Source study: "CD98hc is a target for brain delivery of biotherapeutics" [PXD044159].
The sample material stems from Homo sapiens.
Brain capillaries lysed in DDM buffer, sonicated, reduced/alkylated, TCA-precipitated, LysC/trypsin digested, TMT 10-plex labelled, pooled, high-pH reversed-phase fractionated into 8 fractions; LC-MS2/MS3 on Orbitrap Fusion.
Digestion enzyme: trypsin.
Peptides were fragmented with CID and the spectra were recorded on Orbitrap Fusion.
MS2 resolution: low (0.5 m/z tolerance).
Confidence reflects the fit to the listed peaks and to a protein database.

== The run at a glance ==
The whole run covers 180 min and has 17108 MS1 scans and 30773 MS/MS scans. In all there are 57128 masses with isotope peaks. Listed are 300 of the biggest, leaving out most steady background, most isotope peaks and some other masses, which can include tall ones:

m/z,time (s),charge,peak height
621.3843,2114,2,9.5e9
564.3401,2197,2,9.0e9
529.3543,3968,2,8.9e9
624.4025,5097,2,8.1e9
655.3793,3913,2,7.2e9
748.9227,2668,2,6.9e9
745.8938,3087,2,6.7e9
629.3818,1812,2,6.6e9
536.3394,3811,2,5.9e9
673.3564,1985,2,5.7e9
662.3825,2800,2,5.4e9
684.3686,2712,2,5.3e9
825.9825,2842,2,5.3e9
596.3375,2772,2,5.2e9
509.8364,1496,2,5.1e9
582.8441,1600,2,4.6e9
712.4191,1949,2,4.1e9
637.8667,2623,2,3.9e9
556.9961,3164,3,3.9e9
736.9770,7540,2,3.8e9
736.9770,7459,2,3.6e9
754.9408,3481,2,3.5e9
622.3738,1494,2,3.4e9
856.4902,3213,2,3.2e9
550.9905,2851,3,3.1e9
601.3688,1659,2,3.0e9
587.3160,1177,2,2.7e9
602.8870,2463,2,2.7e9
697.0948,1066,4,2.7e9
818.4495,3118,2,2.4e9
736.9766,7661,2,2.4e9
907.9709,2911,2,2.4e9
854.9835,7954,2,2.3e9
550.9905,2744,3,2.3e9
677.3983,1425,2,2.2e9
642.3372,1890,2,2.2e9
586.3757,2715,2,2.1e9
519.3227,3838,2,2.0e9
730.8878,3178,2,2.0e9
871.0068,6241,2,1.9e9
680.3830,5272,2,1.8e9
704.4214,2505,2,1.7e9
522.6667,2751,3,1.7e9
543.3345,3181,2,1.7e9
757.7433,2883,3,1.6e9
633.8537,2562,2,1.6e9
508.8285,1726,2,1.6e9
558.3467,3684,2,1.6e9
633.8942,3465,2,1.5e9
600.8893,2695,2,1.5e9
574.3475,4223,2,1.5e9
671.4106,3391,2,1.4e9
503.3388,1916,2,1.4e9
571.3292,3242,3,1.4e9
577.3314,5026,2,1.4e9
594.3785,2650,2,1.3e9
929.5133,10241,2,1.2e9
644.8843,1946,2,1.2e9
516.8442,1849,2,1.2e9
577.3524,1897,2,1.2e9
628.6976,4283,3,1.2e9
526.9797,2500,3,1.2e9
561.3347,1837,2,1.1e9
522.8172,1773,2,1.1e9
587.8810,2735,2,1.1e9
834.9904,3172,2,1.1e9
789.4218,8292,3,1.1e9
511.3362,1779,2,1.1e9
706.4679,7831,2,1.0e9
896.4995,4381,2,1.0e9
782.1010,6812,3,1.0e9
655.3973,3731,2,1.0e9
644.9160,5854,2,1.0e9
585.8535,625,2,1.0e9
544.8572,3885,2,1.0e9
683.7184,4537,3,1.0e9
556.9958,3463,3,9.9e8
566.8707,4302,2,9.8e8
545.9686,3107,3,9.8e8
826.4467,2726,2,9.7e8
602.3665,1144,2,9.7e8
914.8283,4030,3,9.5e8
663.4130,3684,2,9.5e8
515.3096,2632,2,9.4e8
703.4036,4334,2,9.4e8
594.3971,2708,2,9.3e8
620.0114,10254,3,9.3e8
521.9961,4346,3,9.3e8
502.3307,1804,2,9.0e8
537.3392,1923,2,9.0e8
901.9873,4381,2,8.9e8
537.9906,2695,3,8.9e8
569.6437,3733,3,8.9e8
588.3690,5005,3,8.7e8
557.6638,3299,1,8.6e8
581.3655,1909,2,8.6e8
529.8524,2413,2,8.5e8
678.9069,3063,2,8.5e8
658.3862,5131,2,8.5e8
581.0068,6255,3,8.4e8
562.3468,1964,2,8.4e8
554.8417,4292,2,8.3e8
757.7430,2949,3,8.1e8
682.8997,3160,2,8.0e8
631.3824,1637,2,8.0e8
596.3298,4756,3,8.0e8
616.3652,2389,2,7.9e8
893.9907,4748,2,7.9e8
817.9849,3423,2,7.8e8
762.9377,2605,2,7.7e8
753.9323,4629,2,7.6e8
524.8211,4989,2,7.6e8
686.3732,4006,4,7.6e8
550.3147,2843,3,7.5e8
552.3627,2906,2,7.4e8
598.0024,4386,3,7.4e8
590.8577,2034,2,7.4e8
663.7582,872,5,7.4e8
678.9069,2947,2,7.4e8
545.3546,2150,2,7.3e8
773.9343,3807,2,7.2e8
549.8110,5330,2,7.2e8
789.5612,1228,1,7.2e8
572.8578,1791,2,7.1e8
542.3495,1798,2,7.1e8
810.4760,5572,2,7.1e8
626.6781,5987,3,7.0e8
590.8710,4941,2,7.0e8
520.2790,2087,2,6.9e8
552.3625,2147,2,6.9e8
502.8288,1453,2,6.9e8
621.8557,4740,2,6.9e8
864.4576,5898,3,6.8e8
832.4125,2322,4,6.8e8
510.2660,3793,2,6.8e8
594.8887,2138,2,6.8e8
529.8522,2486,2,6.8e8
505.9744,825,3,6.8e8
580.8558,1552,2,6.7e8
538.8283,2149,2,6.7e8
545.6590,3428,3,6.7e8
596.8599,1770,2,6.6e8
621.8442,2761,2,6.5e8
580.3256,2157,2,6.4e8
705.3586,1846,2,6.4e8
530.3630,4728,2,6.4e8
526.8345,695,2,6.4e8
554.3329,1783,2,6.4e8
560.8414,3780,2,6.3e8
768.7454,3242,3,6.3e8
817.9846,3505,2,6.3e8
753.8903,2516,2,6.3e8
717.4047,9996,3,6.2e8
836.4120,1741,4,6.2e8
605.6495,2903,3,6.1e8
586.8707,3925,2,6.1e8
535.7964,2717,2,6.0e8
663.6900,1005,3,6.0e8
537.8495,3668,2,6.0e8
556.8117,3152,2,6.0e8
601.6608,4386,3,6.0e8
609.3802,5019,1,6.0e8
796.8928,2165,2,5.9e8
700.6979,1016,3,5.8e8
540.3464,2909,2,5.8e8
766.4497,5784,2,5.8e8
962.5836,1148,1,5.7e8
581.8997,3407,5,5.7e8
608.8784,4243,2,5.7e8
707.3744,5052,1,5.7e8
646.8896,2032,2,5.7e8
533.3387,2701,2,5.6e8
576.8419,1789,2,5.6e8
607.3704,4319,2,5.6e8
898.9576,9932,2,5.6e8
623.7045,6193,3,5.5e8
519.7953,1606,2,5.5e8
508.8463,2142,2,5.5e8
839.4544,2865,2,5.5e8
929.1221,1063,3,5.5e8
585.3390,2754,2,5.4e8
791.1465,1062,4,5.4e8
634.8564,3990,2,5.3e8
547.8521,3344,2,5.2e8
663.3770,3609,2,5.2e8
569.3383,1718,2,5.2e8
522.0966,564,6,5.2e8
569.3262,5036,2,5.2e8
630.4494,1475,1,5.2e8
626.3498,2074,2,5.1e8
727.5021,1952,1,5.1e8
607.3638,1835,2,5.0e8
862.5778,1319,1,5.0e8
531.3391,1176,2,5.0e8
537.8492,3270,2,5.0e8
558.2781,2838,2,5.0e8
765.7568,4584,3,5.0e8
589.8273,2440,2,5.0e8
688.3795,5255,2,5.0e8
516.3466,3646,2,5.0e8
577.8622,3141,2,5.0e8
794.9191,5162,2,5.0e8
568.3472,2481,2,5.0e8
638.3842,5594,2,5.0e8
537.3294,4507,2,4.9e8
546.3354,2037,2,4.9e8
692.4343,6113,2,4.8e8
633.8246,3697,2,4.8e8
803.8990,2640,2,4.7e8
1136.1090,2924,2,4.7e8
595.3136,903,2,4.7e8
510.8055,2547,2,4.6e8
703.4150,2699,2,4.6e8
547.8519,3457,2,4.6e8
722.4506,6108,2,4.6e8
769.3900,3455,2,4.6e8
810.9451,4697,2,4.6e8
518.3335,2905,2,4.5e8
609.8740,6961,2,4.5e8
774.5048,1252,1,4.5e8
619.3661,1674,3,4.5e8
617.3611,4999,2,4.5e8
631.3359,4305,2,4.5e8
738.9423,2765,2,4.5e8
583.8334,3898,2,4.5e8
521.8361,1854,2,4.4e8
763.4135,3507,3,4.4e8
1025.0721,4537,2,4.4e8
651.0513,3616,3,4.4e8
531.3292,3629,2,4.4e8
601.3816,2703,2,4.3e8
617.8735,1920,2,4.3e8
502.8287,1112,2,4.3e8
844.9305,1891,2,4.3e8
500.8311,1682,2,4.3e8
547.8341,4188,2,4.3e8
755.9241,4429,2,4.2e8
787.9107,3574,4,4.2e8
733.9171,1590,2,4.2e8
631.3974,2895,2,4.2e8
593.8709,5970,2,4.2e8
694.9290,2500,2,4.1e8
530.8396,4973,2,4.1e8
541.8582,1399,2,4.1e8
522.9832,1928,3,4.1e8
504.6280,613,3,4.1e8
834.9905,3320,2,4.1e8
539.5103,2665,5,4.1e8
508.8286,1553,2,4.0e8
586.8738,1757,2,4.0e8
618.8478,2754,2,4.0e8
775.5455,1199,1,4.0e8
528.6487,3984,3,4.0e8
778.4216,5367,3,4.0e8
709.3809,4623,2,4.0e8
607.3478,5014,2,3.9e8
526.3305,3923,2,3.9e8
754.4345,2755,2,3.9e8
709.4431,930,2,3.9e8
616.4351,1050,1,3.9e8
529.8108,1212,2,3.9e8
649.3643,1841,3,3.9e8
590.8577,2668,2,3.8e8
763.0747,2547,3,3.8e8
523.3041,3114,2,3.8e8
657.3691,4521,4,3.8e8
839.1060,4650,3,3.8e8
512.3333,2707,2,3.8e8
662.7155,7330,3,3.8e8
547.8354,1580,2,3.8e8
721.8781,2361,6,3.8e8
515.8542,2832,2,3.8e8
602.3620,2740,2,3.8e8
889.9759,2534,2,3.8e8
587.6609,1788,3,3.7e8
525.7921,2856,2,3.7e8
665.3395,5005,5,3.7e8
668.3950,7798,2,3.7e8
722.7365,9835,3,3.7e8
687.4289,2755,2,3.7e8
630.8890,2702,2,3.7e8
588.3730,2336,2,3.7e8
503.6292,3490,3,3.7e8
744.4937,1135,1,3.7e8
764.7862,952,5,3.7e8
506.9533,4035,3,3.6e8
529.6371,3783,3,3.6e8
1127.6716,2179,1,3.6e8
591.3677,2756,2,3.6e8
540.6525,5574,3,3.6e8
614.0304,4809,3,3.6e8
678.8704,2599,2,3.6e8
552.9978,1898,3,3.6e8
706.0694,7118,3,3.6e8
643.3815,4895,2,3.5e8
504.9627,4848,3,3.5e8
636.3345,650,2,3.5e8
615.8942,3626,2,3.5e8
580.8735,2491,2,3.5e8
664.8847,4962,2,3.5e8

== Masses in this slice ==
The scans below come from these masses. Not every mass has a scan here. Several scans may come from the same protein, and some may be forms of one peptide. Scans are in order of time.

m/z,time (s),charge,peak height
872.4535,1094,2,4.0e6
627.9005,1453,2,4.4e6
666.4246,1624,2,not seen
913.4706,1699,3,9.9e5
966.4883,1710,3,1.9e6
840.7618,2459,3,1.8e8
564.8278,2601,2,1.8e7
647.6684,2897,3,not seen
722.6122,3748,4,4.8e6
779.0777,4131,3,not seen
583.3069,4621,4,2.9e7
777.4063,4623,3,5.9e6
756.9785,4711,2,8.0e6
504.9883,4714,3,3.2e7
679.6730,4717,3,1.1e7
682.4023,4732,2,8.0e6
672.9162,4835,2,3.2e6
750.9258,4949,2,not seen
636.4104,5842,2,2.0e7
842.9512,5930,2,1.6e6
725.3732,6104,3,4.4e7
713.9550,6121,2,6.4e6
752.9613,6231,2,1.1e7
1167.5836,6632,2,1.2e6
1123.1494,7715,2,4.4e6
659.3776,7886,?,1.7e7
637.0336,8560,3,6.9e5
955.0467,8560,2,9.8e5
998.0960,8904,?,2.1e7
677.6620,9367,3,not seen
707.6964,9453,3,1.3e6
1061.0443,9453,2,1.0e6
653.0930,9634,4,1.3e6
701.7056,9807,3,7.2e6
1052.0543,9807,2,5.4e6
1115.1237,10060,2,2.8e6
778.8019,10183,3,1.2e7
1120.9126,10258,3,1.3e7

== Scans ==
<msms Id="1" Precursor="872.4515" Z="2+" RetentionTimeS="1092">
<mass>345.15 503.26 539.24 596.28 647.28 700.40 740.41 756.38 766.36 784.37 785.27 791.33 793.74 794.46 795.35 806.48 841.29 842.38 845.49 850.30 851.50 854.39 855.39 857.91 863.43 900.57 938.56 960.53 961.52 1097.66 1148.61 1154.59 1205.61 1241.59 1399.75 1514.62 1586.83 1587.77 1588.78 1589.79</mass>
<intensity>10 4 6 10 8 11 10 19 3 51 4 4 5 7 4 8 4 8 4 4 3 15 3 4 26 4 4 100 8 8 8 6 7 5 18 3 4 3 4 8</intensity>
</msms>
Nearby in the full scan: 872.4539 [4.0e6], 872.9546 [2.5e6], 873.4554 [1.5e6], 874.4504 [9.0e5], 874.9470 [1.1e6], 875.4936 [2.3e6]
Assignment: [TMT6plex]-DGTSGHPGPIGPP[Oxidation]GPR
Conf.: favoured
Close rivals: none in contention
From: Collagen alpha-1(III) chain (COL3A1, P02461), if the peptide is right
Fragment annotation: 345.15 -> b1, 503.26 -> b3, 539.24 -> y5, 596.28 -> y6, 647.28 -> b5, 700.40 -> y15 2+, 756.38 -> a6, 766.36 -> b6-H2O, 784.37 -> b6, 785.27 -> b6 isotope, 806.48 -> y8, 845.49 -> y9-H2O, 863.43 -> y9 or b7-H2O, 938.56 -> b8, 960.53 -> y10, 961.52 -> y10 isotope, 1097.66 -> y11, 1148.61 -> b10, 1154.59 -> y12, 1205.61 -> b11, 1241.59 -> y13, 1399.75 -> y15

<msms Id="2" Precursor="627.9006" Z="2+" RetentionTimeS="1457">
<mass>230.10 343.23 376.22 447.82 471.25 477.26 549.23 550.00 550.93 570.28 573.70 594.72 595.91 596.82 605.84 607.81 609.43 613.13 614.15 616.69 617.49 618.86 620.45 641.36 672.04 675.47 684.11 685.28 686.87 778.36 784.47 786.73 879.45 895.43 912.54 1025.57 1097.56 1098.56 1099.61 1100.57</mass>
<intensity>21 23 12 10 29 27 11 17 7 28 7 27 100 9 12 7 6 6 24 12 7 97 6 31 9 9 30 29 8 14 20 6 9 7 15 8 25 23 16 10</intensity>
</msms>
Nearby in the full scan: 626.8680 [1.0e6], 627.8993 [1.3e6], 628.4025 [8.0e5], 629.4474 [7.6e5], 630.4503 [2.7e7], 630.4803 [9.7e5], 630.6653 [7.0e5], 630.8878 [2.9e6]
Assignment: [TMT6plex]-LQVAHTK[TMT6plex]
Conf.: secure
Close rivals: none in contention
From: TBC1 domain family member 4 (TBC1D4, O60343)
Fragment annotation: 343.23 -> b1, 376.22 -> y1, 447.82 -> y6-H2O 2+, 471.25 -> b2, 477.26 -> y2, 570.28 -> b3, 618.86 -> parent-H2O 2+, 641.36 -> b4, 778.36 -> b5, 784.47 -> y5, 879.45 -> b6, 895.43 -> y6-NH3, 912.54 -> y6

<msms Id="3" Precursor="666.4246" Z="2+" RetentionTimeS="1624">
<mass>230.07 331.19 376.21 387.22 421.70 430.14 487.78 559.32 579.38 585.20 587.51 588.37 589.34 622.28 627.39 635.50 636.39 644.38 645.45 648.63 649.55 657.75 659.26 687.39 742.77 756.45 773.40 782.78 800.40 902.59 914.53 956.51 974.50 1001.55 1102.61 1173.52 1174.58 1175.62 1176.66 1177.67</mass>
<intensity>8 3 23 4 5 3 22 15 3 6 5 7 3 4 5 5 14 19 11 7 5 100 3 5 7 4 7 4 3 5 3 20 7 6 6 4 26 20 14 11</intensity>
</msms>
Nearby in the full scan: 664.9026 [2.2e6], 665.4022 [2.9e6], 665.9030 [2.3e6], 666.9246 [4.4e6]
Assignment: [TMT6plex]-TVEQLRK[TMT6plex]
Conf.: secure
Close rivals: none in contention
From: TBC1 domain family member 4 (TBC1D4, O60343) (or a close relative)
Fragment annotation: 331.19 -> b1, 376.21 -> y1, 387.22 -> y4 2+, 430.14 -> b2, 559.32 -> b3, 627.39 -> y3-H2O, 645.45 -> y3, 657.75 -> parent-H2O 2+, 659.26 -> a4, 687.39 -> b4, 756.45 -> y4-NH3, 773.40 -> y4, 800.40 -> b5, 902.59 -> y5, 956.51 -> b6, 1001.55 -> y6

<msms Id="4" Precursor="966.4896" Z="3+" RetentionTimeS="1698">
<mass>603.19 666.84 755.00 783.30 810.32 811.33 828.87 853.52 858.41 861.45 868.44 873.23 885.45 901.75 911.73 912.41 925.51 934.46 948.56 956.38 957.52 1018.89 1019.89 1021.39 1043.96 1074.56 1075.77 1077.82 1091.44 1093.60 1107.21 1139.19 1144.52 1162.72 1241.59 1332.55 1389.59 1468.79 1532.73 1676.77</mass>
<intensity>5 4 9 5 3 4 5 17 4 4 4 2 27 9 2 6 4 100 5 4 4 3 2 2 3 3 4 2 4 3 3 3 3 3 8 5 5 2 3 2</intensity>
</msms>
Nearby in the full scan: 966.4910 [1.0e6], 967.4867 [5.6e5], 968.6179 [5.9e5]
Assignment: [TMT6plex]-GEP[Oxidation]GPQGHAGAQGPP[Oxidation]GPP[Oxidation]GINGSP[Oxidation]GGK[TMT6plex]
Conf.: outside chance
Close rivals: none in contention
From: Collagen alpha-1(III) chain (COL3A1, P02461), if the peptide is right
Fragment annotation: 666.84 -> b12 2+, 755.00 -> y14 2+, 811.33 -> b6, 828.87 -> b16 2+, 861.45 -> y7, 956.38 -> y8-H2O, 957.52 -> y8-NH3, 1018.89 -> b20 2+, 1043.96 -> y21 2+, 1144.52 -> y10, 1332.55 -> b12, 1389.59 -> b13, 1676.77 -> y16-NH3

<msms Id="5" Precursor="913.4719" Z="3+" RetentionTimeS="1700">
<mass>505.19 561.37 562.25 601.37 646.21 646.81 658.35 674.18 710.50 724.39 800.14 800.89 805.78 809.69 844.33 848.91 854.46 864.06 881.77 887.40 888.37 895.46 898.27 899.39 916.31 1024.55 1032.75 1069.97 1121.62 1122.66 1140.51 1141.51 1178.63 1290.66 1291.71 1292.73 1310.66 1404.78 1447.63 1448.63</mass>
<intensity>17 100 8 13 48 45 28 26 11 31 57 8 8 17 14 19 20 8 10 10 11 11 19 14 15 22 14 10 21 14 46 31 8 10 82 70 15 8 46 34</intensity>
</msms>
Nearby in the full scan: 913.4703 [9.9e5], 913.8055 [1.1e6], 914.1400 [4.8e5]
Assignment: [TMT6plex]-GENGSPGAP[Oxidation]GAP[Oxidation]GHP[Oxidation]GPP[Oxidation]GPVGPAGK[TMT6plex]
Conf.: uncertain
Close rivals: [TMT6plex]-GENGSP[Oxidation]GAPGAP[Oxidation]GHP[Oxidation]GPP[Oxidation]GPVGPAGK[TMT6plex] (outside chance)
The doubt is over which residue is modified.
From: Collagen alpha-1(III) chain (COL3A1, P02461), if the peptide is right
Fragment annotation under the best match: 561.37 -> y10 2+, 601.37 -> y4, 646.81 -> b13-H2O 2+ or y12 2+, 658.35 -> y5, 674.18 -> b5, 724.39 -> b14 2+, 800.14 -> y15 2+, 809.69 -> b16 2+, 848.91 -> b17-H2O 2+, 854.46 -> y7, 864.06 -> y17 2+, 1024.55 -> y9, 1069.97 -> b22 2+, 1121.62 -> y10, 1122.66 -> y10 isotope, 1140.51 -> b11, 1141.51 -> b11 isotope, 1178.63 -> y11, 1291.71 -> y12, 1292.73 -> y12 isotope, 1310.66 -> b13, 1447.63 -> b14, 1448.63 -> b14 isotope

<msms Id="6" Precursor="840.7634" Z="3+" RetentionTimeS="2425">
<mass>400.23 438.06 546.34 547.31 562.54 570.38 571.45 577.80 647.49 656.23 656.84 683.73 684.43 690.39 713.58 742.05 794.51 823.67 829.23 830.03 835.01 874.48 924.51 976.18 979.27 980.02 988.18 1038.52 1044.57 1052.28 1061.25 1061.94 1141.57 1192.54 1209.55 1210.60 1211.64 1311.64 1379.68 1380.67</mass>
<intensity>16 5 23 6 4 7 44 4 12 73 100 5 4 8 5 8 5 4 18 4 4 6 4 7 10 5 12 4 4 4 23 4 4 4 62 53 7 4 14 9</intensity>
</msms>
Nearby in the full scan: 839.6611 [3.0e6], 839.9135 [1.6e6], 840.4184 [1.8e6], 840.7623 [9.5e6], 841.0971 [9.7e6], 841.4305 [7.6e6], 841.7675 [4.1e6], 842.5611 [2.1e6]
Assignment: [TMT6plex]-GLP[Oxidation]GPP[Oxidation]GSNGNP[Oxidation]GPP[Oxidation]GPSGSP[Oxidation]GK[TMT6plex]
Conf.: favoured
Close rivals: [TMT6plex]-GLP[Oxidation]GP[Oxidation]PGSNGNP[Oxidation]GPP[Oxidation]GPSGSP[Oxidation]GK[TMT6plex] (outside chance)
The doubt is over which residue is modified.
From: Collagen alpha-1(III) chain (COL3A1, P02461), if the peptide is right
Fragment annotation under the best match: 400.23 -> b2, 546.34 -> y3, 547.31 -> y3 isotope, 570.38 -> b4, 571.45 -> y10 2+, 647.49 -> y12-H2O 2+, 656.23 -> y12 2+, 690.39 -> y5, 713.58 -> y13 2+, 742.05 -> y14 2+, 874.48 -> y7, 924.51 -> b8, 976.18 -> y19 2+, 979.27 -> b20-H2O 2+, 988.18 -> b20 2+, 1038.52 -> b9, 1044.57 -> y9, 1061.25 -> y21 2+, 1141.57 -> y10, 1192.54 -> b11-NH3, 1209.55 -> b11, 1210.60 -> b11 isotope, 1311.64 -> y12, 1379.68 -> b13, 1380.67 -> b13 isotope

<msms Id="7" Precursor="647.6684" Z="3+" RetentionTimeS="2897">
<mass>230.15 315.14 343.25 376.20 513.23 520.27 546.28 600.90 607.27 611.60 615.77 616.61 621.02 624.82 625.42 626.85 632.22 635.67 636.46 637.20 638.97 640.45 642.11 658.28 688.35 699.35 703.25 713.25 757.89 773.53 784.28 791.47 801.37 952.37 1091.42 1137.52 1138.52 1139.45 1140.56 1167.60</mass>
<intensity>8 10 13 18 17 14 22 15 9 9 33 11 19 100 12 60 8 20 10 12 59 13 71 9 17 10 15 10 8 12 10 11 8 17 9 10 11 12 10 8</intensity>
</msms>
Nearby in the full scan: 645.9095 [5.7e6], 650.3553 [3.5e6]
Assignment: [TMT6plex]-LC[Carbamidomethyl]EAC[Carbamidomethyl]PMHSLHK[TMT6plex]
Conf.: secure
Close rivals: none in contention
From: TBC1 domain family member 4 (TBC1D4, O60343)
Fragment annotation: 315.14 -> a1, 343.25 -> b1, 376.20 -> y1, 513.23 -> y2, 546.28 -> b7 2+, 632.22 -> b3, 658.28 -> b9 2+, 703.25 -> b4, 713.25 -> y4, 1091.42 -> b7

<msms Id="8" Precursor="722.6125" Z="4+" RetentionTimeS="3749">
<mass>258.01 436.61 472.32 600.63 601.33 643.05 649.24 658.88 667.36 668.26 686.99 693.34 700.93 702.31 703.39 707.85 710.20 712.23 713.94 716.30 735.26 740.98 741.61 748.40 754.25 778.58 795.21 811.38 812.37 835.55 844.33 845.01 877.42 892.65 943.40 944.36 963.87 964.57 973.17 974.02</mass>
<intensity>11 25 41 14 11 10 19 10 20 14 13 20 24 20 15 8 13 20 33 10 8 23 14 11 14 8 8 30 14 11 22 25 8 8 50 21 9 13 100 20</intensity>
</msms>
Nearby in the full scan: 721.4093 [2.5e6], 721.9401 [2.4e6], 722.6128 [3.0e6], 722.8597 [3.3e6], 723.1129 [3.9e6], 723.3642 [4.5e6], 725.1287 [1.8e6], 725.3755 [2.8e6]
Assignment: [TMT6plex]-GFPGNP[Oxidation]GAP[Oxidation]GSPGPAGQQGAIGSP[Oxidation]GPAGPR
Conf.: outside chance
Close rivals: none in contention
From: Collagen alpha-1(III) chain (COL3A1, P02461), if the peptide is right
Fragment annotation: 472.32 -> b8 2+, 649.24 -> y7-H2O or b12 2+, 667.36 -> y7, 702.31 -> b5, 754.25 -> y8, 811.38 -> y9, 812.37 -> y9 isotope, 835.55 -> y19-H2O 2+, 844.33 -> y19 2+, 943.40 -> b8, 944.36 -> b8 isotope, 973.17 -> y22 2+

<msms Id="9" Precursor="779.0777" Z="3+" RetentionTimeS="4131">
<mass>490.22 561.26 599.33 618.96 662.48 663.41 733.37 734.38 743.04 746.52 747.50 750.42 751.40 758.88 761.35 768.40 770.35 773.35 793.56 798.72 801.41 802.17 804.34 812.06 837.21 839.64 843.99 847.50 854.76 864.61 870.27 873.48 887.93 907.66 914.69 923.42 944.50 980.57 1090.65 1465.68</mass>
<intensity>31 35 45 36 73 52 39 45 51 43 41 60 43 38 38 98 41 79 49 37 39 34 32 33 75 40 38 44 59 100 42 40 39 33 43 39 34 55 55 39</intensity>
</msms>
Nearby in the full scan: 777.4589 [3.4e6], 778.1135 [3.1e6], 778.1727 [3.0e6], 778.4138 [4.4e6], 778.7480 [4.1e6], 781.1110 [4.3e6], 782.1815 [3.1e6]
Assignment: [TMT6plex]-FTGSQPFGQ[Deamidated]GVEHATANK[TMT6plex]
Conf.: outside chance
Close rivals: none in contention
From: Thrombospondin-1 (THBS1, P07996), if the peptide is right
Fragment annotation: 490.22 -> y2, 561.26 -> y3, 662.48 -> y4, 733.37 -> y5 or b12 2+, 750.42 -> b5, 773.35 -> parent-H2O 3+, 793.56 -> y13 2+, 847.50 -> b6, 887.93 -> b15 2+, 923.42 -> b16 2+, 1465.68 -> b12

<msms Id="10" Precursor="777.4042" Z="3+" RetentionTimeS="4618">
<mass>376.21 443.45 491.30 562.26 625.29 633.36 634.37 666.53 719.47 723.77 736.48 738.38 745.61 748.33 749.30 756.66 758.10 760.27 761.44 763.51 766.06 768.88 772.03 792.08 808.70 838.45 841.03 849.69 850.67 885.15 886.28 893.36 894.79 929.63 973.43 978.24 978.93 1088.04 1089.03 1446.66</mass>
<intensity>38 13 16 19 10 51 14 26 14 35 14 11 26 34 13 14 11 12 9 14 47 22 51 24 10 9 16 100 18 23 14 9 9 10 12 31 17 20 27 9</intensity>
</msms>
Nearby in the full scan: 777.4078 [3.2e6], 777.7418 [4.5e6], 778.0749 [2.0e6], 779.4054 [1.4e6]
Assignment: [TMT6plex]-RGFGFVYFQNHDAADK[TMT6plex]
Conf.: secure
Close rivals: none in contention
From: Heterogeneous nuclear ribonucleoprotein A0 (HNRNPA0, Q13151)
Fragment annotation: 376.21 -> y1, 491.30 -> y2, 562.26 -> y3, 633.36 -> y4, 634.37 -> y4 isotope, 666.53 -> b9 2+, 719.47 -> y10 2+, 723.77 -> b10 2+, 748.33 -> y5, 749.30 -> y5 isotope, 760.27 -> y11-NH3 2+ or y11-H2O 2+, 768.88 -> y11 2+, 792.08 -> b11 2+, 849.69 -> b12 2+, 885.15 -> b13 2+, 893.36 -> b6, 973.43 -> y15 2+, 978.24 -> b15 2+

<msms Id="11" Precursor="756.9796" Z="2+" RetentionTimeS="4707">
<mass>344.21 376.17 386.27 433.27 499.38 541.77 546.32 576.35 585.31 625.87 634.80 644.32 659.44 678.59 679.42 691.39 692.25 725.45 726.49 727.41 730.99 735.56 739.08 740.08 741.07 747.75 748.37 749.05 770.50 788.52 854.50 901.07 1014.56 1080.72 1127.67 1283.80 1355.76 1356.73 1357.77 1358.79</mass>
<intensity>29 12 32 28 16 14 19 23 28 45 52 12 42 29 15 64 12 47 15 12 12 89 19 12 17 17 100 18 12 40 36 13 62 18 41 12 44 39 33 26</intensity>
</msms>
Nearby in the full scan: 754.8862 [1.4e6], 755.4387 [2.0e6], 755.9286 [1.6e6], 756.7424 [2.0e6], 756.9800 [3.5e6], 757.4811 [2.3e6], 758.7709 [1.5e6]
Assignment: [TMT6plex]-RIPEEILGK[TMT6plex]
Conf.: secure
Close rivals: none in contention
From: Dual specificity mitogen-activated protein kinase kinase 2 (MAP2K2, P36507)
Fragment annotation: 376.17 -> y1, 386.27 -> b1, 433.27 -> y2, 499.38 -> b2, 546.32 -> y3, 659.44 -> y4, 725.45 -> b4, 726.49 -> b4 isotope, 748.37 -> parent-H2O 2+, 770.50 -> y5-H2O, 788.52 -> y5, 854.50 -> b5, 1014.56 -> y7, 1080.72 -> b7, 1127.67 -> y8

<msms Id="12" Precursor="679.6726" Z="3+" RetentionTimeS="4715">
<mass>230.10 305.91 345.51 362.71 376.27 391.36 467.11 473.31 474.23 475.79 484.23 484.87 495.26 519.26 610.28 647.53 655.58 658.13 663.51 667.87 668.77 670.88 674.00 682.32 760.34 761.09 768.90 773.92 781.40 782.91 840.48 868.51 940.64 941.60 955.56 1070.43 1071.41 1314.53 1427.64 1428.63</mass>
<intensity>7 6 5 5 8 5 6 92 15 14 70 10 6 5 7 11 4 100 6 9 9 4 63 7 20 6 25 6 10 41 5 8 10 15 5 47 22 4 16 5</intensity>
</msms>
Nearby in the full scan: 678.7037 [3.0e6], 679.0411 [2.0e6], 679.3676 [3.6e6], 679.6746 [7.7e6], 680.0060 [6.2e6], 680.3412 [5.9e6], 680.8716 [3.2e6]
Assignment: [TMT6plex]-GTMYWSDWGNHPK[TMT6plex]
Conf.: secure
Close rivals: none in contention
From: Prolow-density lipoprotein receptor-related protein 1 (LRP1, Q07954)
Fragment annotation: 305.91 -> y3 2+, 362.71 -> y4 2+, 376.27 -> y1, 391.36 -> y5 2+, 473.31 -> y2, 474.23 -> y2 isotope, 484.23 -> y6 2+, 519.26 -> b3, 610.28 -> y3, 674.00 -> parent-H2O 3+, 682.32 -> b4, 760.34 -> y10 2+, 773.92 -> b11-H2O 2+, 781.40 -> y5, 782.91 -> b11 2+, 840.48 -> a5, 868.51 -> b5, 955.56 -> b6, 1070.43 -> b7, 1071.41 -> b7 isotope, 1427.64 -> b10, 1428.63 -> b10 isotope

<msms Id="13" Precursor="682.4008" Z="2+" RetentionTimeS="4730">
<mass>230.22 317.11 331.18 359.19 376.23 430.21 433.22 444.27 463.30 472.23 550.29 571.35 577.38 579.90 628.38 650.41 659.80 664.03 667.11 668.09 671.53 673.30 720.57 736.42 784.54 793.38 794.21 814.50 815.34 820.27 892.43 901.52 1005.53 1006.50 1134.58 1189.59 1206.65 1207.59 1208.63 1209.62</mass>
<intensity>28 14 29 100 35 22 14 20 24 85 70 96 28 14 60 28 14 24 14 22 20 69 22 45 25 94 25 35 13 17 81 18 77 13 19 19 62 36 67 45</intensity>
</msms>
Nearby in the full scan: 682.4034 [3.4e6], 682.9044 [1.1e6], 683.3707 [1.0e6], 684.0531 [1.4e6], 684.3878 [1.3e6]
Assignment: [TMT6plex]-EIVGWSSK[TMT6plex]
Conf.: secure
Close rivals: none in contention
From: Glutamate decarboxylase 1 (GAD1, Q99259)
Fragment annotation: 331.18 -> a1, 359.19 -> b1, 376.23 -> y1, 444.27 -> a2, 463.30 -> y2, 472.23 -> b2, 550.29 -> y3, 571.35 -> b3, 628.38 -> b4, 673.30 -> parent-H2O 2+, 736.42 -> y4, 793.38 -> y5, 794.21 -> y5 isotope, 814.50 -> b5, 815.34 -> b5 isotope, 892.43 -> y6, 901.52 -> b6, 1005.53 -> y7, 1006.50 -> y7 isotope

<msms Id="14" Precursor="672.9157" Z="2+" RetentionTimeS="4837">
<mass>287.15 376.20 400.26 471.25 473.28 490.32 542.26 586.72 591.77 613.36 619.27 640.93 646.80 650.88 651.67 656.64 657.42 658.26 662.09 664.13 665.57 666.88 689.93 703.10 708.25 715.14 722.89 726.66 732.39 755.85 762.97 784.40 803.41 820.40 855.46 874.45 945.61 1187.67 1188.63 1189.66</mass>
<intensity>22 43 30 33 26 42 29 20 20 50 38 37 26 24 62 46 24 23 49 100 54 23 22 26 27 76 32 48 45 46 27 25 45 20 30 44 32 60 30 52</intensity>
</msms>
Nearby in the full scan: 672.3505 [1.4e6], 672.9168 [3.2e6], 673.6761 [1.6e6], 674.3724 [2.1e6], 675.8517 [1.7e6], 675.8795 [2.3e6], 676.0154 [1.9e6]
Assignment: [TMT6plex]-GLAAALENK[TMT6plex]
Conf.: secure
Close rivals: none in contention
From: Glutathione hydrolase 1 proenzyme (GGT1, P19440)
Fragment annotation: 287.15 -> b1, 376.20 -> y1, 400.26 -> b2, 471.25 -> b3, 473.28 -> y2-NH3 or y7 2+, 490.32 -> y2, 542.26 -> b4, 613.36 -> b5, 619.27 -> y3, 664.13 -> parent-H2O 2+, 732.39 -> y4, 803.41 -> y5, 855.46 -> b7, 874.45 -> y6, 945.61 -> y7

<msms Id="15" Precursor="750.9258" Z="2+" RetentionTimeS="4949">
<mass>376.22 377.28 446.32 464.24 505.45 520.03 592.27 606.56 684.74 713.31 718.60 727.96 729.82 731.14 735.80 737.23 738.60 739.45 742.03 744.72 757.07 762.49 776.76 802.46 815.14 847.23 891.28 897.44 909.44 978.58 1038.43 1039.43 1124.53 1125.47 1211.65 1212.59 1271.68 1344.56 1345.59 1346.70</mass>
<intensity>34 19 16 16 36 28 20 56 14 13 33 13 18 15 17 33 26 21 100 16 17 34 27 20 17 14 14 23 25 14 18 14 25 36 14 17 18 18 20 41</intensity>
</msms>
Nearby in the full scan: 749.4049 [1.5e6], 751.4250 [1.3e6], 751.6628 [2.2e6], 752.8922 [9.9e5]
Assignment: [TMT6plex]-FSQFGTVEK[TMT6plex]
Conf.: secure
Close rivals: none in contention
From: Heterogeneous nuclear ribonucleoprotein A0 (HNRNPA0, Q13151)
Fragment annotation: 376.22 -> y1, 446.32 -> b2-H2O, 464.24 -> b2, 505.45 -> y2, 592.27 -> b3, 742.03 -> parent-H2O 2+, 762.49 -> y5, 897.44 -> b6, 909.44 -> y6, 978.58 -> b7-H2O, 1124.53 -> y8, 1125.47 -> b8

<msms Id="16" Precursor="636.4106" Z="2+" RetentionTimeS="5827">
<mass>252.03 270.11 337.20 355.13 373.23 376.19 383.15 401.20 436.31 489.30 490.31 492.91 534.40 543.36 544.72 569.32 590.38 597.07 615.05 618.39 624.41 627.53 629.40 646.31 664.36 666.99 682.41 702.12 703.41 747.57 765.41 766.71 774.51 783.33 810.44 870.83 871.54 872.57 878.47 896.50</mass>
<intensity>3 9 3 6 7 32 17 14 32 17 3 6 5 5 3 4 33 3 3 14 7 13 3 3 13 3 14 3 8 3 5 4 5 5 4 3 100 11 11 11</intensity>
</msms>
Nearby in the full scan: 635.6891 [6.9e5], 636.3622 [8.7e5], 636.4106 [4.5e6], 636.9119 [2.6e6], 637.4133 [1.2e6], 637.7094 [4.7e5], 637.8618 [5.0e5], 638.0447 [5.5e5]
Assignment: VSTLPAITLK[TMT6plex]
Conf.: secure
Close rivals: none in contention
From: Cathepsin D (CTSD, P07339)
Fragment annotation: 270.11 -> b3-H2O, 373.23 -> a4, 376.19 -> y1, 383.15 -> b4-H2O, 401.20 -> b4, 436.31 -> y6 2+, 489.30 -> y2, 490.31 -> y2 isotope, 492.91 -> y7 2+, 543.36 -> y8 2+, 569.32 -> b6, 590.38 -> y3, 627.53 -> parent-H2O 2+, 664.36 -> b7-H2O, 682.41 -> b7, 703.41 -> y4, 765.41 -> b8-H2O, 774.51 -> y5, 783.33 -> b8, 871.54 -> y6, 872.57 -> y6 isotope, 878.47 -> b9-H2O, 896.50 -> b9

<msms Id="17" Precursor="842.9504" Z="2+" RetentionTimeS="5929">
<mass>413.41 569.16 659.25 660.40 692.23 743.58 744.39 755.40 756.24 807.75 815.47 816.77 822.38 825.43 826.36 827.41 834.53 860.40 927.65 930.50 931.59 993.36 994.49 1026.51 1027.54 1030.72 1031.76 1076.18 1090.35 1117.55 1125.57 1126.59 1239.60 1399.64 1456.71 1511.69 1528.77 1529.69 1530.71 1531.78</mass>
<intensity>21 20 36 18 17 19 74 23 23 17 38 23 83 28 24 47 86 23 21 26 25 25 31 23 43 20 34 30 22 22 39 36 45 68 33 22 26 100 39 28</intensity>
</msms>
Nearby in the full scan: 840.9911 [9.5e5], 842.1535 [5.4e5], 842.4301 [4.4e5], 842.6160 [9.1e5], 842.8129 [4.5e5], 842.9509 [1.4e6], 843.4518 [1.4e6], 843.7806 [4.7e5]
Assignment: [TMT6plex]-GPGGAWAAEVISNAR
Conf.: probable
Close rivals: none in contention
From: Serum amyloid A-2 protein (SAA2, P0DJI9)
Fragment annotation: 569.16 -> b5, 659.25 -> y6, 660.40 -> y6 isotope, 755.40 -> b6, 930.50 -> y9, 1026.51 -> b9, 1125.57 -> b10

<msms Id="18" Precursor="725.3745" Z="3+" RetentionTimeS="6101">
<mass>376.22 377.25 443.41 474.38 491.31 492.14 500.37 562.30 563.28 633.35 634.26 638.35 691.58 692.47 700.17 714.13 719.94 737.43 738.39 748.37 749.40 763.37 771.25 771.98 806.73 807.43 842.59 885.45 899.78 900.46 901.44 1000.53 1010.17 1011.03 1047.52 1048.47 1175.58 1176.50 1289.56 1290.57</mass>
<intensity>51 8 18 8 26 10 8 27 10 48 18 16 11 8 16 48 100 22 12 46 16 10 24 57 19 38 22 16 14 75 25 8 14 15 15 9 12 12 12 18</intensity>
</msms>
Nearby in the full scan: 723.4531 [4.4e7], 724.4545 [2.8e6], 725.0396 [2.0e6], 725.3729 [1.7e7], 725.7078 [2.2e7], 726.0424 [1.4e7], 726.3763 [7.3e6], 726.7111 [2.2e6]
Relative to scan 10, the neutral mass is about 156.09 Da lighter. Recurring here: that scan's y1, y3, y4 and y5. Moved by the same mass, divided by the ion's charge: that scan's b6 to 737.43 (b5 here), b11 2+ to 714.13 (b10 2+ here), b12 2+ to 771.25 (b11 2+ here), b13 2+ to 806.73 (b12 2+ here), b15 2+ to 899.78 (b14 2+ here).
Assignment: [TMT6plex]-GFGFVYFQNHDAADK[TMT6plex]
Conf.: secure
Close rivals: none in contention
From: Heterogeneous nuclear ribonucleoprotein A0 (HNRNPA0, Q13151)
Fragment annotation: 376.22 -> y1, 377.25 -> y1 isotope, 443.41 -> y6 2+, 491.31 -> y2 or b3, 500.37 -> y7 2+, 562.30 -> y3, 563.28 -> y3 isotope, 633.35 -> y4, 634.26 -> y4 isotope, 638.35 -> b4, 714.13 -> b10 2+, 737.43 -> b5, 738.39 -> b5 isotope, 748.37 -> y5, 749.40 -> y5 isotope, 771.25 -> b11 2+, 806.73 -> b12 2+, 842.59 -> y12 2+ or b13 2+, 885.45 -> y6, 899.78 -> b14 2+, 900.46 -> b6, 901.44 -> b6 isotope, 1047.52 -> b7, 1048.47 -> b7 isotope, 1175.58 -> b8, 1176.50 -> b8 isotope, 1289.56 -> b9

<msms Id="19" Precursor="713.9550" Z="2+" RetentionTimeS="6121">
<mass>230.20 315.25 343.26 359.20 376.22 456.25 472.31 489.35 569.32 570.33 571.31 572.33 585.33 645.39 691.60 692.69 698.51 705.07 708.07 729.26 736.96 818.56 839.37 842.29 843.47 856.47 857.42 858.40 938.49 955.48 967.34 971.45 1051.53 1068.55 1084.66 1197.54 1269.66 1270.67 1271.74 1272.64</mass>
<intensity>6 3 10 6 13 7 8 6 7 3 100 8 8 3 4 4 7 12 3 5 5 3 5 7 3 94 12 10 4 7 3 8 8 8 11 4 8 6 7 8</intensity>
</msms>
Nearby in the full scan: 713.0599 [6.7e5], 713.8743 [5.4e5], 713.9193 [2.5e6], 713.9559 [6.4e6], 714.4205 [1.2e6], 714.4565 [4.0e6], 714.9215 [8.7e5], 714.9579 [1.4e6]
Assignment: [TMT6plex]-IIDPNGVIK[TMT6plex]
Conf.: secure
Close rivals: none in contention
From: Thioredoxin-dependent peroxide reductase, mitochondrial (PRDX3, P30048)
Fragment annotation: 315.25 -> a1, 343.26 -> b1, 359.20 -> y1-NH3, 376.22 -> y1, 456.25 -> b2, 472.31 -> y2-NH3, 489.35 -> y2, 571.31 -> b3, 572.33 -> b3 isotope, 645.39 -> y4, 705.07 -> parent-H2O 2+, 856.47 -> y6, 857.42 -> y6 isotope, 938.49 -> b7, 971.45 -> y7, 1051.53 -> b8, 1084.66 -> y8

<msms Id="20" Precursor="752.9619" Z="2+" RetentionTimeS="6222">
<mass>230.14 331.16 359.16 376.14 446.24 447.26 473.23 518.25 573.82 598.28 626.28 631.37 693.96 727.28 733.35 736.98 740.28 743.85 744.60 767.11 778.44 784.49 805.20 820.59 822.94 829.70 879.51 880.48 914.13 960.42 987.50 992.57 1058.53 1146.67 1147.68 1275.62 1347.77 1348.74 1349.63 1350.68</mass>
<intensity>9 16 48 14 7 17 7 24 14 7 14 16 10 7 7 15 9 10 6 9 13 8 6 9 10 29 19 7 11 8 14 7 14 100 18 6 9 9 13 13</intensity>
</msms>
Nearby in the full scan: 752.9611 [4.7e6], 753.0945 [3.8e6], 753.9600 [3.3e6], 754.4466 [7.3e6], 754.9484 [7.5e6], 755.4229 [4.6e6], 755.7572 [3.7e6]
Assignment: [TMT6plex]-Q[Deamidated]PGITFIAAK[TMT6plex]
Conf.: secure
Close rivals: none in contention
From: Cathepsin D (CTSD, P07339)
Fragment annotation: 331.16 -> a1, 359.16 -> b1, 376.14 -> y1, 447.26 -> y2, 518.25 -> y3, 573.82 -> y9 2+, 598.28 -> a4, 626.28 -> b4, 631.37 -> y4, 727.28 -> b5, 743.85 -> parent-H2O 2+, 744.60 -> parent-NH3 2+, 778.44 -> y5, 879.51 -> y6, 880.48 -> y6 isotope, 987.50 -> b7, 992.57 -> y7, 1058.53 -> b8, 1146.67 -> y9, 1147.68 -> y9 isotope

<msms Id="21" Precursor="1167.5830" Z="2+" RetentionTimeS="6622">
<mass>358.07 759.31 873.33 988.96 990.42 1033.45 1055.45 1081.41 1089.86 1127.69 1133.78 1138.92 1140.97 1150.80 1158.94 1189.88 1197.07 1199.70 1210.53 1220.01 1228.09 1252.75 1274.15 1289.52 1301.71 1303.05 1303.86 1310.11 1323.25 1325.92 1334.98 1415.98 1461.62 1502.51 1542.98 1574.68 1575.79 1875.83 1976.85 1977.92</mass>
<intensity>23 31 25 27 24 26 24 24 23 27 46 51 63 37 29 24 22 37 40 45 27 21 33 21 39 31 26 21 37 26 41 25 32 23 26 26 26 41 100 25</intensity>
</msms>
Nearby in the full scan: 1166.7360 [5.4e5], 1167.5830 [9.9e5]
Assignment: [TMT6plex]-QPLSSMC[Carbamidomethyl]PTIMVGQ[Deamidated]DGQVR
Conf.: uncertain
Close rivals: [TMT6plex]-QPLSSMC[Carbamidomethyl]PTIMVGQDGQ[Deamidated]VR (outside chance)
From: Glutathione hydrolase 1 proenzyme (GGT1, P19440) (or a close relative), if the peptide is right
Fragment annotation under the best match: 358.07 -> b1, 873.33 -> b6, 988.96 -> y18 2+, 990.42 -> y9, 1033.45 -> b7, 1301.71 -> y12, 1461.62 -> y13, 1574.68 -> b12 or y14-H2O, 1875.83 -> b15, 1976.85 -> y18, 1977.92 -> y18 isotope

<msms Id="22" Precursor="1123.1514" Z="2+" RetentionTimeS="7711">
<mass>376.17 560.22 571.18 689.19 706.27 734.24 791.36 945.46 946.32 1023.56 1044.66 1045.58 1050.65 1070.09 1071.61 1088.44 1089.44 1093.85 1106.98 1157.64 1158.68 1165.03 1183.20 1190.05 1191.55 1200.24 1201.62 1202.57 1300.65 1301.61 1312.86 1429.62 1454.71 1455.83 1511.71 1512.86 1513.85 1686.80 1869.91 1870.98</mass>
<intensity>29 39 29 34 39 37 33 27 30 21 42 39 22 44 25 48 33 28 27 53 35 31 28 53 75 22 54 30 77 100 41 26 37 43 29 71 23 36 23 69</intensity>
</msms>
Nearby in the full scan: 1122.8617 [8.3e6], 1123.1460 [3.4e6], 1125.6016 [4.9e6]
Assignment: [TMT6plex]-LGGNYGPTVLVQQEALK[TMT6plex]
Conf.: secure
Close rivals: none in contention
From: Branched-chain-amino-acid aminotransferase, mitochondrial (BCAT2, O15382)
Fragment annotation: 376.17 -> y1, 560.22 -> y3, 571.18 -> b4, 689.19 -> y4, 706.27 -> a5, 734.24 -> b5, 791.36 -> b6, 945.46 -> y6, 1044.66 -> y7, 1071.61 -> b9-NH3, 1088.44 -> b9, 1089.44 -> b9 isotope, 1157.64 -> y8, 1158.68 -> y8 isotope, 1201.62 -> b10, 1202.57 -> b10 isotope, 1300.65 -> b11, 1454.71 -> y11, 1511.71 -> y12, 1869.91 -> b16

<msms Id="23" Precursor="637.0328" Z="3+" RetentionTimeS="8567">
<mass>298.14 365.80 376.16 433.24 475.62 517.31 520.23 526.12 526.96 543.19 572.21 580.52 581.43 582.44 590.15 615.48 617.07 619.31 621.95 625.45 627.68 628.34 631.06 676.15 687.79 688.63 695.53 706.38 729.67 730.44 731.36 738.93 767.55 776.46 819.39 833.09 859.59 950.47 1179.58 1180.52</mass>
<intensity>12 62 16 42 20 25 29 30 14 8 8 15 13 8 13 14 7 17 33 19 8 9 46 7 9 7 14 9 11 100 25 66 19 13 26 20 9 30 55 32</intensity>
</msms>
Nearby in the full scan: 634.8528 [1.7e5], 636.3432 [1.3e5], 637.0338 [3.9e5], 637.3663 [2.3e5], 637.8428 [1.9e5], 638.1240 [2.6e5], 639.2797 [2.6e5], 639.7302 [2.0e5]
Assignment: [TMT6plex]-VDVYIMTQPLSGK[TMT6plex]
Conf.: secure
Close rivals: none in contention
From: Membrane-associated phosphatidylinositol transfer protein 1 (PITPNM1, O00562)
Fragment annotation: 365.80 -> y5 2+, 376.16 -> y1, 433.24 -> y2, 475.62 -> b6 2+, 517.31 -> b7-H2O 2+, 520.23 -> y3, 526.12 -> b7 2+, 543.19 -> b3, 590.15 -> b8 2+, 631.06 -> parent-H2O 3+, 695.53 -> b10 2+, 706.38 -> b4, 730.44 -> y5, 731.36 -> y5 isotope, 738.93 -> b11 2+, 767.55 -> b12 2+, 819.39 -> b5, 950.47 -> b6, 1179.58 -> b8, 1180.52 -> b8 isotope

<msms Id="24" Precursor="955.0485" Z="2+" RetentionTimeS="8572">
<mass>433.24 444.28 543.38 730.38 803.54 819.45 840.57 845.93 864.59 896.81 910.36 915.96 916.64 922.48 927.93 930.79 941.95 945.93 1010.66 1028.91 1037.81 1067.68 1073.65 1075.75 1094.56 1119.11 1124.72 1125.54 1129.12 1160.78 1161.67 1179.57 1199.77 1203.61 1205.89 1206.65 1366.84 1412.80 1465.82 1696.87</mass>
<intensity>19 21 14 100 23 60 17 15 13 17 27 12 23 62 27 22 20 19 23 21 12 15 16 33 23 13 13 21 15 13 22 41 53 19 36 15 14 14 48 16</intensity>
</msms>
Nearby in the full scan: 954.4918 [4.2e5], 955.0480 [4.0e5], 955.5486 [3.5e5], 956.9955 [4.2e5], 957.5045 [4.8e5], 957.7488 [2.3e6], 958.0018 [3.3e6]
Same neutral mass as scan 23, in a different charge state and at about the same time. The peaks in common include scan 23's b3, b5, b8, y2 and y5.
Assignment: [TMT6plex]-VDVYIMTQPLSGK[TMT6plex]
Conf.: secure
Close rivals: none in contention
From: Membrane-associated phosphatidylinositol transfer protein 1 (PITPNM1, O00562)
Fragment annotation: 433.24 -> y2, 444.28 -> b2, 543.38 -> b3, 730.38 -> y5, 819.45 -> b5, 840.57 -> y6-H2O, 922.48 -> a6, 945.93 -> parent-H2O 2+, 1161.67 -> b8-H2O, 1179.57 -> b8, 1203.61 -> y9, 1366.84 -> y10, 1465.82 -> y11

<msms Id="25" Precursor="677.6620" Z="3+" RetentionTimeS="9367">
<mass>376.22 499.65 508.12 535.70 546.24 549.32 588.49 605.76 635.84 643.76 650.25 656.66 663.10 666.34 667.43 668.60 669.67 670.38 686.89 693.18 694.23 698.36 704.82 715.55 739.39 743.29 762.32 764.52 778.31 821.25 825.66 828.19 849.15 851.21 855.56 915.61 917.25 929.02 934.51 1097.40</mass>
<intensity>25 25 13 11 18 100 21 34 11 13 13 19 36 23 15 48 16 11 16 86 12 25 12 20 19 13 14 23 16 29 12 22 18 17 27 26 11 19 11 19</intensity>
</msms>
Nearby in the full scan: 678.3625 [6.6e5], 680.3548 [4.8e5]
Assignment: [TMT6plex]-IDDMM[Oxidation]FVLQGQWM[Oxidation]R
Conf.: favoured
Close rivals: [TMT6plex]-IDDM[Oxidation]MFVLQGQWM[Oxidation]R (outside chance)
The doubt is over which residue is modified.
From: Cytochrome b-c1 complex subunit 1, mitochondrial (UQCRC1, P31930)
Fragment annotation under the best match: 508.12 -> y3, 549.32 -> b7 2+, 605.76 -> b8 2+, 693.18 -> y5, 694.23 -> y5 isotope, 698.36 -> b10 2+, 762.32 -> b11 2+, 821.25 -> y6, 851.21 -> b5, 855.56 -> b12 2+, 929.02 -> b13 2+, 934.51 -> y7, 1097.40 -> b7

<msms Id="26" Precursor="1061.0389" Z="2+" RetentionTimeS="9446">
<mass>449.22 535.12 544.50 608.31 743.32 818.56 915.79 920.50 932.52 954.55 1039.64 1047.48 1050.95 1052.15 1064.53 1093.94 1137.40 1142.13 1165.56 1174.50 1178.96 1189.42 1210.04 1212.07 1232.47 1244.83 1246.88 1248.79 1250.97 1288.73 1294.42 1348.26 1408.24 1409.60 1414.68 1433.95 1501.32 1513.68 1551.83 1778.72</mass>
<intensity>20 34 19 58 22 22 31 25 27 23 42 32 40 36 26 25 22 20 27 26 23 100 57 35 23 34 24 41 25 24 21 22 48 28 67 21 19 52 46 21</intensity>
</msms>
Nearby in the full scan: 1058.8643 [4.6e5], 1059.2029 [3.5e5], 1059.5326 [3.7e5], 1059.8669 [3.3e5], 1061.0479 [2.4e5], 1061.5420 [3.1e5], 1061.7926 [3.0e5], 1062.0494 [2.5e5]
Assignment: [TMT6plex]-LLNC[Carbamidomethyl]SDFAFTDMTK[TMT6plex]
Conf.: probable
Close rivals: none in contention
From: Vacuolar protein sorting-associated protein 33B (VPS33B, Q9H267)
Fragment annotation: 608.31 -> y3, 932.52 -> b6, 954.55 -> y6-NH3, 1189.42 -> y8, 1513.68 -> b11, 1551.83 -> y11, 1778.72 -> y13

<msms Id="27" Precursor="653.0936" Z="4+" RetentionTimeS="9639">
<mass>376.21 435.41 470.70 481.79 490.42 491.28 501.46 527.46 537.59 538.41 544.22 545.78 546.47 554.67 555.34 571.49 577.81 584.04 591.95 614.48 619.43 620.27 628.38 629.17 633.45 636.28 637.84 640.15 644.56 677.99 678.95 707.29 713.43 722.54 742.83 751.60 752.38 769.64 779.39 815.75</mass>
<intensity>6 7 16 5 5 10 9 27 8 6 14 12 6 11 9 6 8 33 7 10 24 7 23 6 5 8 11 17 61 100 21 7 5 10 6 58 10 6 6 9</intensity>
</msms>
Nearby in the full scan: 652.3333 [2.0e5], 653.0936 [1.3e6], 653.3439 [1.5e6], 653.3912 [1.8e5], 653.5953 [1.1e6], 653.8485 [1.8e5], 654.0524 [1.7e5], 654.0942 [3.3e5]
Assignment: LNHVGDWGTQFGMLIAHLQDK[TMT6plex]
Conf.: secure
Close rivals: none in contention
From: Arginine--tRNA ligase, cytoplasmic (RARS1, P54136)
Fragment annotation: 376.21 -> y1, 435.41 -> y5 2+, 491.28 -> y2, 501.46 -> y11 3+, 527.46 -> y7 2+, 544.22 -> y12 3+, 545.78 -> b10-H2O 2+, 554.67 -> b10 2+, 577.81 -> y13 3+, 584.04 -> y8 2+, 619.43 -> y3, 620.27 -> y3 isotope, 628.38 -> b11 2+, 636.28 -> b6, 677.99 -> y10 2+, 722.54 -> b13 2+, 751.60 -> y11 2+, 815.75 -> y12 2+

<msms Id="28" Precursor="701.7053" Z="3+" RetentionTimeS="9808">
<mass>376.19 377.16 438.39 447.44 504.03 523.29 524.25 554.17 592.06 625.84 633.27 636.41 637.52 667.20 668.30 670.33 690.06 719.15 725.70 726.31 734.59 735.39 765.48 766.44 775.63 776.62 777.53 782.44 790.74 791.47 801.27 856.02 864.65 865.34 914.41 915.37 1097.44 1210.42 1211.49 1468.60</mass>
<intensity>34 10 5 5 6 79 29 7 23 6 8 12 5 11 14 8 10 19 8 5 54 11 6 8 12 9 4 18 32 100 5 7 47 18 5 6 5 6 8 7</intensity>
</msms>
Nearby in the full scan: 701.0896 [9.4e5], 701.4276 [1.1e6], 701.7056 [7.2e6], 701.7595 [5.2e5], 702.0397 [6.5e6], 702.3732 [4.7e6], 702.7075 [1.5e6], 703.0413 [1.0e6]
Assignment: MSSTFIGNSTAIQELFK[TMT6plex]
Conf.: secure
Close rivals: none in contention
From: Tubulin beta-3 chain (TUBB3, Q13509)
Fragment annotation: 376.19 -> y1, 377.16 -> y1 isotope, 447.44 -> y5 2+, 504.03 -> y6 2+, 523.29 -> y2, 524.25 -> y2 isotope, 554.17 -> b5, 633.27 -> y9 2+, 636.41 -> y3, 637.52 -> y3 isotope, 667.20 -> b6, 690.06 -> y10 2+, 719.15 -> y11 2+, 725.70 -> b14-H2O 2+ or b14-NH3 2+, 734.59 -> b14 2+, 765.48 -> y4, 766.44 -> y12-H2O 2+, 775.63 -> y12 2+, 790.74 -> b15 2+, 864.65 -> b16 2+, 1097.44 -> b11, 1210.42 -> b12

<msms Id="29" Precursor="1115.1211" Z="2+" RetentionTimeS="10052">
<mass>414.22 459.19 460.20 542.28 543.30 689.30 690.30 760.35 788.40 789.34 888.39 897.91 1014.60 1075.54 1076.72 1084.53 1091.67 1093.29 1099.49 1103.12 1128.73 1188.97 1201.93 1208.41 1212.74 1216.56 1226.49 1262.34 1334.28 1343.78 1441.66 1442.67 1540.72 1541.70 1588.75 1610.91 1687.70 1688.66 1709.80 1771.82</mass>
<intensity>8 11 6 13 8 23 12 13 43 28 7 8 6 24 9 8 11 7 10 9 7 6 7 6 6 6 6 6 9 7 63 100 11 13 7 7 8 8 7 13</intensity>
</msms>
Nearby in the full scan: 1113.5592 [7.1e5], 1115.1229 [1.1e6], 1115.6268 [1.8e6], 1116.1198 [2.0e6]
Assignment: [TMT6plex]-ALQFVPETQVSLLDNGLR
Conf.: probable
Close rivals: none in contention
From: Cytochrome b-c1 complex subunit 1, mitochondrial (UQCRC1, P31930)
Fragment annotation: 414.22 -> b2, 459.19 -> y4, 542.28 -> b3, 689.30 -> b4, 690.30 -> b4 isotope, 760.35 -> a5, 788.40 -> b5, 789.34 -> b5 isotope, 1014.60 -> b7, 1226.49 -> b9-NH3, 1441.66 -> y13, 1540.72 -> y14, 1687.70 -> y15, 1688.66 -> y15 isotope

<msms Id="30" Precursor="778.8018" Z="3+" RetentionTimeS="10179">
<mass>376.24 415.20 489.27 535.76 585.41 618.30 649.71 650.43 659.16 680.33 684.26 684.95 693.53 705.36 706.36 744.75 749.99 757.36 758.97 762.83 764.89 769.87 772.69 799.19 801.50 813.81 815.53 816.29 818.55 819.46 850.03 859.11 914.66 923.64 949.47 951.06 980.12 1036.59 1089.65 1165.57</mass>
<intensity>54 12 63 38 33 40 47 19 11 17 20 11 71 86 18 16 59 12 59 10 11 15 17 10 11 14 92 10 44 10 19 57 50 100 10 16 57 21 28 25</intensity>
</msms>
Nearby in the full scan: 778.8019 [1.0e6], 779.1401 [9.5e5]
Assignment: [TMT6plex]-K[TMT6plex]LELQVESMLSEIK[TMT6plex]
Conf.: secure
Close rivals: none in contention
From: Optineurin (OPTN, Q96CV9)
Fragment annotation: 376.24 -> y1, 415.20 -> b3 2+, 489.27 -> y2, 535.76 -> b5 2+, 585.41 -> b6 2+, 618.30 -> y3, 649.71 -> b7 2+, 693.53 -> b8 2+, 705.36 -> y4, 706.36 -> y4 isotope, 749.99 -> b9-H2O 2+, 758.97 -> b9 2+, 801.50 -> a3, 815.53 -> b10 2+, 818.55 -> y5, 819.46 -> y5 isotope, 850.03 -> b11-H2O 2+, 859.11 -> b11 2+, 923.64 -> b12 2+, 949.47 -> y6, 980.12 -> b13 2+, 1036.59 -> y7, 1165.57 -> y8

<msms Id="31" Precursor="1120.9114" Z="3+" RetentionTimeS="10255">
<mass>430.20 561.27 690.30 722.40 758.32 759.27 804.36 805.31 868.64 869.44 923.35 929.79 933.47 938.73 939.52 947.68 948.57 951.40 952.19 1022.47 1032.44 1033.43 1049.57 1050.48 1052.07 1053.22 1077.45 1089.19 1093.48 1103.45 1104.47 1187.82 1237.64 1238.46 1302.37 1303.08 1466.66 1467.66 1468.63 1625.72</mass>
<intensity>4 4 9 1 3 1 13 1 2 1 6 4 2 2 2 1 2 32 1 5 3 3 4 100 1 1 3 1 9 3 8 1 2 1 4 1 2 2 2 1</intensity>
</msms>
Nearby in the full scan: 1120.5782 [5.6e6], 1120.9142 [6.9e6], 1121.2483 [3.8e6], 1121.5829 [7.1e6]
Assignment: [TMT6plex]-DVVFNYLHATAFQGTPLAQAVEGPSENVR picked at isotope +1
Conf.: uncertain
Close rivals: [TMT6plex]-DVVFNYLHATAFQGTPLAQ[Deamidated]AVEGPSENVR (outside chance); [TMT6plex]-DVVFNYLHATAFQ[Deamidated]GTPLAQAVEGPSENVR (outside chance)
From: Cytochrome b-c1 complex subunit 1, mitochondrial (UQCRC1, P31930), if the peptide is right
Fragment annotation under the best match: 690.30 -> b4, 758.32 -> y7, 759.27 -> y7 isotope, 804.36 -> b5 or b12 2+, 1466.66 -> y14, 1467.66 -> y14 isotope

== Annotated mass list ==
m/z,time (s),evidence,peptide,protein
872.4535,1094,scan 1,[TMT6plex]-DGTSGHPGPIGPP[Oxidation]GPR (uncertain),"COL3A1, if the peptide is right"
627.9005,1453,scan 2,[TMT6plex]-LQVAHTK[TMT6plex],TBC1D4
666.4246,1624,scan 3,[TMT6plex]-TVEQLRK[TMT6plex],TBC1D4 (or a close relative)
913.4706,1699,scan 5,[TMT6plex]-GENGSPGAP[Oxidation]GAP[Oxidation]GHP[Oxidation]GPP[Oxidation]GPVGPAGK[TMT6plex] (only a guess),"COL3A1, if the peptide is right"
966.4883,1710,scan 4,[TMT6plex]-GEP[Oxidation]GPQGHAGAQGPP[Oxidation]GPP[Oxidation]GINGSP[Oxidation]GGK[TMT6plex] (only a guess),"COL3A1, if the peptide is right"
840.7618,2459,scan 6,[TMT6plex]-GLP[Oxidation]GPP[Oxidation]GSNGNP[Oxidation]GPP[Oxidation]GPSGSP[Oxidation]GK[TMT6plex] (uncertain),"COL3A1, if the peptide is right"
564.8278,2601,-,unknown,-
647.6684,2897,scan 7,[TMT6plex]-LC[Carbamidomethyl]EAC[Carbamidomethyl]PMHSLHK[TMT6plex],TBC1D4
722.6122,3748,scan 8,[TMT6plex]-GFPGNP[Oxidation]GAP[Oxidation]GSPGPAGQQGAIGSP[Oxidation]GPAGPR (only a guess),"COL3A1, if the peptide is right"
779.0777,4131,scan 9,[TMT6plex]-FTGSQPFGQ[Deamidated]GVEHATANK[TMT6plex] (only a guess),"THBS1, if the peptide is right"
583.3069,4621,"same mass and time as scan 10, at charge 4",[TMT6plex]-RGFGFVYFQNHDAADK[TMT6plex],HNRNPA0
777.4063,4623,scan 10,[TMT6plex]-RGFGFVYFQNHDAADK[TMT6plex],HNRNPA0
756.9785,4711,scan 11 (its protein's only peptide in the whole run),[TMT6plex]-RIPEEILGK[TMT6plex],MAP2K2 (rests on one peptide)
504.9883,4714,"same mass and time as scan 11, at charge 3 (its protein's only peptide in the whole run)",[TMT6plex]-RIPEEILGK[TMT6plex],MAP2K2 (rests on one peptide)
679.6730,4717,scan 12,[TMT6plex]-GTMYWSDWGNHPK[TMT6plex],LRP1
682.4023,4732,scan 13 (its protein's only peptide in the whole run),[TMT6plex]-EIVGWSSK[TMT6plex],GAD1 (rests on one peptide)
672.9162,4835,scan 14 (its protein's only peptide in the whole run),[TMT6plex]-GLAAALENK[TMT6plex],GGT1 (rests on one peptide)
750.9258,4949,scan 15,[TMT6plex]-FSQFGTVEK[TMT6plex],HNRNPA0
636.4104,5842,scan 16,VSTLPAITLK[TMT6plex],CTSD
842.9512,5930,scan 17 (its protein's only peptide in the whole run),[TMT6plex]-GPGGAWAAEVISNAR,SAA2 (rests on one peptide)
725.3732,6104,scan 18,[TMT6plex]-GFGFVYFQNHDAADK[TMT6plex],HNRNPA0
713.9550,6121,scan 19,[TMT6plex]-IIDPNGVIK[TMT6plex],PRDX3
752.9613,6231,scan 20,[TMT6plex]-Q[Deamidated]PGITFIAAK[TMT6plex],CTSD
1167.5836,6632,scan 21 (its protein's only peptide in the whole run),[TMT6plex]-QPLSSMC[Carbamidomethyl]PTIMVGQ[Deamidated]DGQVR (only a guess),"GGT1 (or a close relative), if the peptide is right (rests on one peptide)"
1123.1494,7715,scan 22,[TMT6plex]-LGGNYGPTVLVQQEALK[TMT6plex],BCAT2
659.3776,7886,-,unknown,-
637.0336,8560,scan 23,[TMT6plex]-VDVYIMTQPLSGK[TMT6plex],PITPNM1
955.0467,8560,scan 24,[TMT6plex]-VDVYIMTQPLSGK[TMT6plex],PITPNM1
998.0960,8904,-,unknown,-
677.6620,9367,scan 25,[TMT6plex]-IDDMM[Oxidation]FVLQGQWM[Oxidation]R (site uncertain),UQCRC1
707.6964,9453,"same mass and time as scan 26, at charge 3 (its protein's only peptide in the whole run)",[TMT6plex]-LLNC[Carbamidomethyl]SDFAFTDMTK[TMT6plex],VPS33B (rests on one peptide)
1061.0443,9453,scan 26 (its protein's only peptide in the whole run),[TMT6plex]-LLNC[Carbamidomethyl]SDFAFTDMTK[TMT6plex],VPS33B (rests on one peptide)
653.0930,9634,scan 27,LNHVGDWGTQFGMLIAHLQDK[TMT6plex],RARS1
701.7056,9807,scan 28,MSSTFIGNSTAIQELFK[TMT6plex],TUBB3
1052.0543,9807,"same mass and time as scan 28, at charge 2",MSSTFIGNSTAIQELFK[TMT6plex],TUBB3
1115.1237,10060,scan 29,[TMT6plex]-ALQFVPETQVSLLDNGLR,UQCRC1
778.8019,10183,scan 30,[TMT6plex]-K[TMT6plex]LELQVESMLSEIK[TMT6plex],OPTN
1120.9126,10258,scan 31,[TMT6plex]-DVVFNYLHATAFQGTPLAQAVEGPSENVR picked at isotope +1 (only a guess),"UQCRC1, if the peptide is right"

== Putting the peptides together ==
- Scans 2, 3 and 7: 3 peptides of TBC1 domain family member 4 (TBC1D4, O60343). These scans cover residues 452-463, 1220-1226 and 1261-1267 of its 1298 residues. 1 of the peptides could also come from a close relative.
- Scans 10, 15 and 18: 3 peptides of Heterogeneous nuclear ribonucleoprotein A0 (HNRNPA0, Q13151). These scans cover residues 118-126 and 139-154 of its 305 residues.
- Scans 16 and 20: 2 peptides of Cathepsin D (CTSD, P07339). These scans cover residues 185-194 and 332-341 of its 412 residues.
- Scans 25 and 29: 2 peptides of Cytochrome b-c1 complex subunit 1, mitochondrial (UQCRC1, P31930). These scans cover residues 41-58 and 365-378 of its 480 residues. Scan 31 may belong here too.